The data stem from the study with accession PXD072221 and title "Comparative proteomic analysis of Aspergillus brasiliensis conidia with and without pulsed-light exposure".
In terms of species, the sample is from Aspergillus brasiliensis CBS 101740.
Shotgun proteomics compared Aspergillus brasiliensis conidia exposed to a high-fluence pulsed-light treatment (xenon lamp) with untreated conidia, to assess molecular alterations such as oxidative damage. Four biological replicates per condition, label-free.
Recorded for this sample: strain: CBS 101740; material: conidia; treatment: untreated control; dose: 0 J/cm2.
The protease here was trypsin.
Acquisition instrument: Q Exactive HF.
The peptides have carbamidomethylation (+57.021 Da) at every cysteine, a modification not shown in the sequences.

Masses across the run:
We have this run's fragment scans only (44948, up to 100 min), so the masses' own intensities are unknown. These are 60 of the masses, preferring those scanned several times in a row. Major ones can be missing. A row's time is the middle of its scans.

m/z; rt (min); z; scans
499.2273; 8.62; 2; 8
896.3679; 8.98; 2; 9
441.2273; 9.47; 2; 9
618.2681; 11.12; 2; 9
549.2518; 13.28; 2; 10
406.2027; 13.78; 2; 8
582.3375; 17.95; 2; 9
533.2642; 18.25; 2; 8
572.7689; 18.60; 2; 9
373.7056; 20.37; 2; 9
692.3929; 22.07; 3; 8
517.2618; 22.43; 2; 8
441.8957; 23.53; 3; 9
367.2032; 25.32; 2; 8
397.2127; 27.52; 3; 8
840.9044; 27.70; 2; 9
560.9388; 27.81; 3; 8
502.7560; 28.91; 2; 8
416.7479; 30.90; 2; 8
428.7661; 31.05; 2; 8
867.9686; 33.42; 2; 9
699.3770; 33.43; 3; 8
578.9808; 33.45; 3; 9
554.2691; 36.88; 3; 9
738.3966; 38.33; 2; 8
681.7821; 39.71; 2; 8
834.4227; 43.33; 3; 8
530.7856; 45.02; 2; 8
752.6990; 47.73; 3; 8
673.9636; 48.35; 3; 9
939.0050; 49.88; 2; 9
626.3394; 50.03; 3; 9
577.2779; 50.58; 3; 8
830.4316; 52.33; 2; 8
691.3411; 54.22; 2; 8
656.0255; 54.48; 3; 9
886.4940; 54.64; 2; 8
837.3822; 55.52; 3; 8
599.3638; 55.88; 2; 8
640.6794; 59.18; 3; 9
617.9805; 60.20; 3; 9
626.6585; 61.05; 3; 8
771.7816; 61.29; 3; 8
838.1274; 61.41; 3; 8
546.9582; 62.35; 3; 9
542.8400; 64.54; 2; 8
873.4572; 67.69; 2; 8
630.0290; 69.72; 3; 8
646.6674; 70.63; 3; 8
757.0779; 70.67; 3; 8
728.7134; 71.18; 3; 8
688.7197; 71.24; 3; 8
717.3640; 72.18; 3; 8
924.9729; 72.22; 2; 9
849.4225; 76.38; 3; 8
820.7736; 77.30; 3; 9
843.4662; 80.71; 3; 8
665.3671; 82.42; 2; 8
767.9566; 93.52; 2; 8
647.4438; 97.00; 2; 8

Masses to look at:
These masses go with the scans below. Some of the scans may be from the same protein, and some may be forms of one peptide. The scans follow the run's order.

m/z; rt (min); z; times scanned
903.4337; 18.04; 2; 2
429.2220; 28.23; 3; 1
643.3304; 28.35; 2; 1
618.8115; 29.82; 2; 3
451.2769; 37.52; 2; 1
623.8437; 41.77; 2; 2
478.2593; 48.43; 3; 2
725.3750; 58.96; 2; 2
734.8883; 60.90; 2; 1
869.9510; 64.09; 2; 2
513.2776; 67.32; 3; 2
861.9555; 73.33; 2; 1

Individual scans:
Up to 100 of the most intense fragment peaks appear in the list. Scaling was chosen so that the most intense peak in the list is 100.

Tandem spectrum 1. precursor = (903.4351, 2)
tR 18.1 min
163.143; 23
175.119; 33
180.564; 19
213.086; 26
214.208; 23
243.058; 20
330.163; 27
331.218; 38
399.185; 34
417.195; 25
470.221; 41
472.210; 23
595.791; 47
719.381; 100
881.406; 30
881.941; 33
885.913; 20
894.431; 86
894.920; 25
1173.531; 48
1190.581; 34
Rank 1: [+42.0106]-STVSAQPTTGDTGTERR
Confidence: 0.90
Alternative assignments: n/a
Protein: Uncharacterized protein (ASPBRDRAFT_129606, A0A1L9UDM2)
Interpreted peaks: 175.119 y1; 331.218 y2; 719.381 y6; 1190.581 y11; 595.791 y11 2+; 330.163 b3; 417.195 b4; 1173.531 y11-NH3; 213.086 b2-H2O; 399.185 b4-H2O; 470.221 b5-H2O; 894.431 parent-H2O 2+; 894.920 parent-NH3 2+

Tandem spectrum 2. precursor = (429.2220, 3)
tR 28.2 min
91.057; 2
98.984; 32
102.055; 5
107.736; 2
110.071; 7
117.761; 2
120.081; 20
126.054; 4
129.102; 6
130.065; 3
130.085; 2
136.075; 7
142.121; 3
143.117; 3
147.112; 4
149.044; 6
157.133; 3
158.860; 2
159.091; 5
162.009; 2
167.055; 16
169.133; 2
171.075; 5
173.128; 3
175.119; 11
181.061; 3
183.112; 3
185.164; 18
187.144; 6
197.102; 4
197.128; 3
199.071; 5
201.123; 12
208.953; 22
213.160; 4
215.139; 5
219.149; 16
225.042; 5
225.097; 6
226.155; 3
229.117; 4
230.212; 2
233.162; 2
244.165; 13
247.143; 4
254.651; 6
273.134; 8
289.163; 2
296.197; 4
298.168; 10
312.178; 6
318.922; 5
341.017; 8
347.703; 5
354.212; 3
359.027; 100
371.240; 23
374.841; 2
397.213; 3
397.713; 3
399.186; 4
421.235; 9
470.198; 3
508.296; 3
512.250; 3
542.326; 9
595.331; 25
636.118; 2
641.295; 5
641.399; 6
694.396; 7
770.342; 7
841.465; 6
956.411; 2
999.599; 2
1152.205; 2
Rank 1: ESDIFVSHPVR
Confidence: 0.99
Alternative assignments: n/a
Protein: Uncharacterized protein (ASPBRDRAFT_129606, A0A1L9UDM2)
Interpreted peaks: 175.119 y1; 371.240 y3; 508.296 y4; 254.651 y4 2+; 595.331 y5; 298.168 y5 2+; 694.396 y6; 347.703 y6 2+; 841.465 y7; 421.235 y7 2+; 354.212 y3-NH3; 289.163 y5-H2O 2+; 199.071 b2-H2O; 102.055 a1; 110.071 Imm-H; 120.081 Imm-F

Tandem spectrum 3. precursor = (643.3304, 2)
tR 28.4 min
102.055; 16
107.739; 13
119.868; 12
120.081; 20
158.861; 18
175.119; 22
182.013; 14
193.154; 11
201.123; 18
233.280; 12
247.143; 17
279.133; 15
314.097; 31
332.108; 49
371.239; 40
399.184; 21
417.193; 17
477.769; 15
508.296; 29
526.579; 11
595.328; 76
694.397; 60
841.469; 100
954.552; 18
The same neutral mass as scan 2, at another charge and at about the same time. Recurring here: that scan's y1, y3, y4, y5, y6 and y7.
Rank 1: ESDIFVSHPVR
Confidence: 0.99
Alternative assignments: n/a
Protein: Uncharacterized protein (ASPBRDRAFT_129606, A0A1L9UDM2)
Interpreted peaks: 175.119 y1; 371.239 y3; 508.296 y4; 595.328 y5; 694.397 y6; 841.469 y7; 954.552 y8; 332.108 b3; 314.097 b3-H2O; 102.055 a1; 247.143 internal FV; 120.081 Imm-F

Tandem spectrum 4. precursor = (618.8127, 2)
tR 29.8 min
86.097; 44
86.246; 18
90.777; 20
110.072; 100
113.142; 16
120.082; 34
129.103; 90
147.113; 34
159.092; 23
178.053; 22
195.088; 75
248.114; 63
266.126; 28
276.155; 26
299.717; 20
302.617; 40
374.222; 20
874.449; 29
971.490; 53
Rank 1: HGAPPPAWFEK
Confidence: 0.99
Alternative assignments: n/a
Protein: Uncharacterized protein (ASPBRDRAFT_129606, A0A1L9UDM2)
Interpreted peaks: 147.113 y1; 276.155 y2; 874.449 y7; 971.490 y8; 195.088 b2; 266.126 b3; 129.103 y1-H2O; 248.114 b3-H2O; 110.072 Imm-H; 120.082 Imm-F; 159.092 Imm-W

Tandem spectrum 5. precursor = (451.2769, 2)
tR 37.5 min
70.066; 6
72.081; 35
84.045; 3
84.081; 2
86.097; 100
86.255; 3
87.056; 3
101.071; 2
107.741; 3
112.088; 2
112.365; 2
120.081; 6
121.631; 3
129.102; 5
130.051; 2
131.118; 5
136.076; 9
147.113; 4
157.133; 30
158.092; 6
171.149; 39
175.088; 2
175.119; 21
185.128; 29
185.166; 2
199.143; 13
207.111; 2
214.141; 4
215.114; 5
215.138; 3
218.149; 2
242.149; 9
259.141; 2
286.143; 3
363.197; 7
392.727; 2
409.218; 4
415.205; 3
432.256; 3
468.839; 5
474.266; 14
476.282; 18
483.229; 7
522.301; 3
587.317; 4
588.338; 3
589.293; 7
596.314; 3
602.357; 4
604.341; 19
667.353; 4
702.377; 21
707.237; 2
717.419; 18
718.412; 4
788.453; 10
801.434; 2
Rank 1: IALQLSTR
Confidence: 0.99
Alternative assignments: n/a
Protein: Uncharacterized protein (ASPBRDRAFT_129606, A0A1L9UDM2)
Interpreted peaks: 175.119 y1; 363.197 y3; 476.282 y4; 604.341 y5; 717.419 y6; 788.453 y7; 185.128 b2; 158.092 y1-NH3; 259.141 y2-NH3; 587.317 y5-NH3; 157.133 a2; 242.149 internal LQ; 84.045 Imm-Q-NH3; 86.097 Imm-L/I; 101.071 Imm-Q; 112.088 Imm-R-NH3
Apparently also in the isolation window: RDPNLAYIAYR (3+, m/z 451.24): 409.218 y3; 483.229 b4; 522.301 y4; 596.314 b5; 667.353 b6

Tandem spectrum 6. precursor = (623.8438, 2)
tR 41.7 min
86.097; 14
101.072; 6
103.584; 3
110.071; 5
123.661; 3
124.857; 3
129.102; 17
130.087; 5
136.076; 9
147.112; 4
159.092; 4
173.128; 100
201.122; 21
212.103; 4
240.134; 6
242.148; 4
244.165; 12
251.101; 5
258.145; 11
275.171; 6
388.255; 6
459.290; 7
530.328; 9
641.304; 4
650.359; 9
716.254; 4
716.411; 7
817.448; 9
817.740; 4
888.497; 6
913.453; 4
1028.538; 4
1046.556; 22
Rank 1: TVGTATWAAIQK
Confidence: 0.99
Alternative assignments: n/a
Protein: Uncharacterized protein (ASPBRDRAFT_129606, A0A1L9UDM2)
Interpreted peaks: 147.112 y1; 275.171 y2; 388.255 y3; 459.290 y4; 530.328 y5; 716.411 y6; 817.448 y7; 888.497 y8; 1046.556 y10; 201.122 b2; 258.145 b3; 129.102 y1-H2O; 130.087 y1-NH3; 1028.538 y10-H2O; 240.134 b3-H2O; 173.128 a2; 242.148 internal IQ; 86.097 Imm-L/I; 101.072 Imm-Q; 159.092 Imm-W

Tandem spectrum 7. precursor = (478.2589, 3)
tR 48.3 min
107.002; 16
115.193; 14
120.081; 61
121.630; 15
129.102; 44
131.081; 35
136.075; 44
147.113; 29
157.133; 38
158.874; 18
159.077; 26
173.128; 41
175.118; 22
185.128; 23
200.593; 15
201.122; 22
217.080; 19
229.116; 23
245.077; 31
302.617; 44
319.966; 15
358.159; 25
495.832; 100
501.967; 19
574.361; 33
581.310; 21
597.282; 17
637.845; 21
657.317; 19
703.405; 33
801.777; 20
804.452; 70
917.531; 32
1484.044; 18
Rank 1: ASLDELTESIARK
Confidence: 0.99
Alternative assignments: n/a
Protein: Uncharacterized protein (ASPBRDRAFT_129606, A0A1L9UDM2)
Interpreted peaks: 147.113 y1; 574.361 y5; 703.405 y6; 804.452 y7; 917.531 y8; 581.310 y10 2+; 637.845 y11 2+; 159.077 b2; 129.102 y1-H2O; 131.081 a2; 358.159 internal LDE

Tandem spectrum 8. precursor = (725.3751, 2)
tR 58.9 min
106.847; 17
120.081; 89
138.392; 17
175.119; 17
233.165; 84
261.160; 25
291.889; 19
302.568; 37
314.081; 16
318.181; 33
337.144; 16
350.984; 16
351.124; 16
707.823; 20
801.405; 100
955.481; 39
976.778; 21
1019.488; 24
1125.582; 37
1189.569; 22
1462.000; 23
Rank 1: FIGLAM[+15.9949]PTDLAER
Confidence: 0.90
Alternative assignments: n/a
Protein: Uncharacterized protein (ASPBRDRAFT_129606, A0A1L9UDM2)
Interpreted peaks: 175.119 y1; 801.405 y7; 1019.488 y9; 1189.569 y11; 261.160 b2; 318.181 b3; 955.481 y9-CH4SO; 233.165 a2; 120.081 Imm-F

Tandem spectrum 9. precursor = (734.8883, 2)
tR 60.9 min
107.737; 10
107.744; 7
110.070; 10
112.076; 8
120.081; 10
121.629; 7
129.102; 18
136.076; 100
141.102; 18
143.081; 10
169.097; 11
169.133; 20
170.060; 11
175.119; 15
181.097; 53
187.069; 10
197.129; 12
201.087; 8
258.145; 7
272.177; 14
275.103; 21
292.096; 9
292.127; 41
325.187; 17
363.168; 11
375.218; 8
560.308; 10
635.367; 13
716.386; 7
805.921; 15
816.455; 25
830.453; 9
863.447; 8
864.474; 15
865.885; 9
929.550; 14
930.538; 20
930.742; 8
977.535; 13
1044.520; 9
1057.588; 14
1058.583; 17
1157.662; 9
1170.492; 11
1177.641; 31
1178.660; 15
Rank 1: YQAEITQFIVEK
Confidence: 0.90
Alternative assignments: n/a
Protein: Uncharacterized protein (ASPBRDRAFT_129606, A0A1L9UDM2)
Interpreted peaks: 375.218 y3; 635.367 y5; 864.474 y7; 1177.641 y10; 292.127 b2; 363.168 b3; 129.102 y1-H2O; 258.145 y2-H2O; 275.103 b2-NH3; 120.081 Imm-F; 136.076 Imm-Y

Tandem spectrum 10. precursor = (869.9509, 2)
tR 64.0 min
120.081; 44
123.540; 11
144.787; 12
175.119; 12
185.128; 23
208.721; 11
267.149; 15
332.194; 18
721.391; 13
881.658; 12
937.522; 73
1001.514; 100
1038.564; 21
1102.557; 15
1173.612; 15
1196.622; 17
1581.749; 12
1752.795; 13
Rank 1: IAFFSATPQGGGVALM[+15.9949]R
Confidence: 0.90
Alternative assignments: n/a
Protein: Uncharacterized protein (ASPBRDRAFT_129606, A0A1L9UDM2)
Interpreted peaks: 175.119 y1; 1001.514 y10; 1102.557 y11; 1173.612 y12; 185.128 b2; 332.194 b3; 937.522 y10-CH4SO; 1038.564 y11-CH4SO; 120.081 Imm-F

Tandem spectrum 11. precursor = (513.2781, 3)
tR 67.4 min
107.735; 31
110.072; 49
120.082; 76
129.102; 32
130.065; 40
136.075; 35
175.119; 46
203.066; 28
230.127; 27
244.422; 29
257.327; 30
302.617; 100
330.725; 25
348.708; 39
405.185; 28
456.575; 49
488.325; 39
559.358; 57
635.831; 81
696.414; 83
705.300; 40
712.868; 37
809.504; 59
Rank 1: IGPSDQMLHALLSR
Confidence: 0.99
Alternative assignments: n/a
Protein: Uncharacterized protein (ASPBRDRAFT_129606, A0A1L9UDM2)
Interpreted peaks: 175.119 y1; 488.325 y4; 559.358 y5; 696.414 y6; 348.708 y6 2+; 809.504 y7; 635.831 y11 2+; 456.575 y12 3+; 712.868 y13 2+; 203.066 internal SD; 110.072 Imm-H

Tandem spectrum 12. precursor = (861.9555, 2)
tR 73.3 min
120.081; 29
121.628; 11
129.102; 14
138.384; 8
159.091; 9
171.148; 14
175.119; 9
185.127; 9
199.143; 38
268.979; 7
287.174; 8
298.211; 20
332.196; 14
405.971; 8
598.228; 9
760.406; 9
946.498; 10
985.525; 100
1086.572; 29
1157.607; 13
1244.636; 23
Against scan 10, this peptide measures about 15.99 Da lighter. Recurring here: that scan's b2, b3 and y1. Shifted by that mass: that scan's y10 to 985.525, y11 to 1086.572, y12 to 1157.607.
Rank 1: IAFFSATPQGGGVALMR
Confidence: 0.99
Alternative assignments: n/a
Protein: Uncharacterized protein (ASPBRDRAFT_129606, A0A1L9UDM2)
Interpreted peaks: 175.119 y1; 760.406 y8; 985.525 y10; 1086.572 y11; 1157.607 y12; 1244.636 y13; 185.127 b2; 332.196 b3; 120.081 Imm-F

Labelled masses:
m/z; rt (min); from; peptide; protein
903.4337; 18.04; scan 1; [+42.0106]-STVSAQPTTGDTGTERR; Uncharacterized protein (A0A1L9UDM2)
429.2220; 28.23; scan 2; ESDIFVSHPVR; Uncharacterized protein (A0A1L9UDM2)
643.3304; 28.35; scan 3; ESDIFVSHPVR; Uncharacterized protein (A0A1L9UDM2)
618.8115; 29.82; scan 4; HGAPPPAWFEK; Uncharacterized protein (A0A1L9UDM2)
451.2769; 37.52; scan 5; IALQLSTR; Uncharacterized protein (A0A1L9UDM2)
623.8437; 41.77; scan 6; TVGTATWAAIQK; Uncharacterized protein (A0A1L9UDM2)
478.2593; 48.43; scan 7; ASLDELTESIARK; Uncharacterized protein (A0A1L9UDM2)
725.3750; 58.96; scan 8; FIGLAM[+15.9949]PTDLAER; Uncharacterized protein (A0A1L9UDM2)
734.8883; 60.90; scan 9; YQAEITQFIVEK; Uncharacterized protein (A0A1L9UDM2)
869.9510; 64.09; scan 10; IAFFSATPQGGGVALM[+15.9949]R; Uncharacterized protein (A0A1L9UDM2)
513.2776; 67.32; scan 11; IGPSDQMLHALLSR; Uncharacterized protein (A0A1L9UDM2)
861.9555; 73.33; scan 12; IAFFSATPQGGGVALMR; Uncharacterized protein (A0A1L9UDM2)

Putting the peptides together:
- Scans 1, 2, 3, 4, 5, 6, 7, 8, 9, 10, 11 and 12: 10 peptides of Uncharacterized protein (ASPBRDRAFT_129606, A0A1L9UDM2). These scans cover residues 2-18, 86-97, 109-121, 159-171, 211-222, 234-250, 340-350, 421-431, 539-552 and 555-562 of its 691 residues.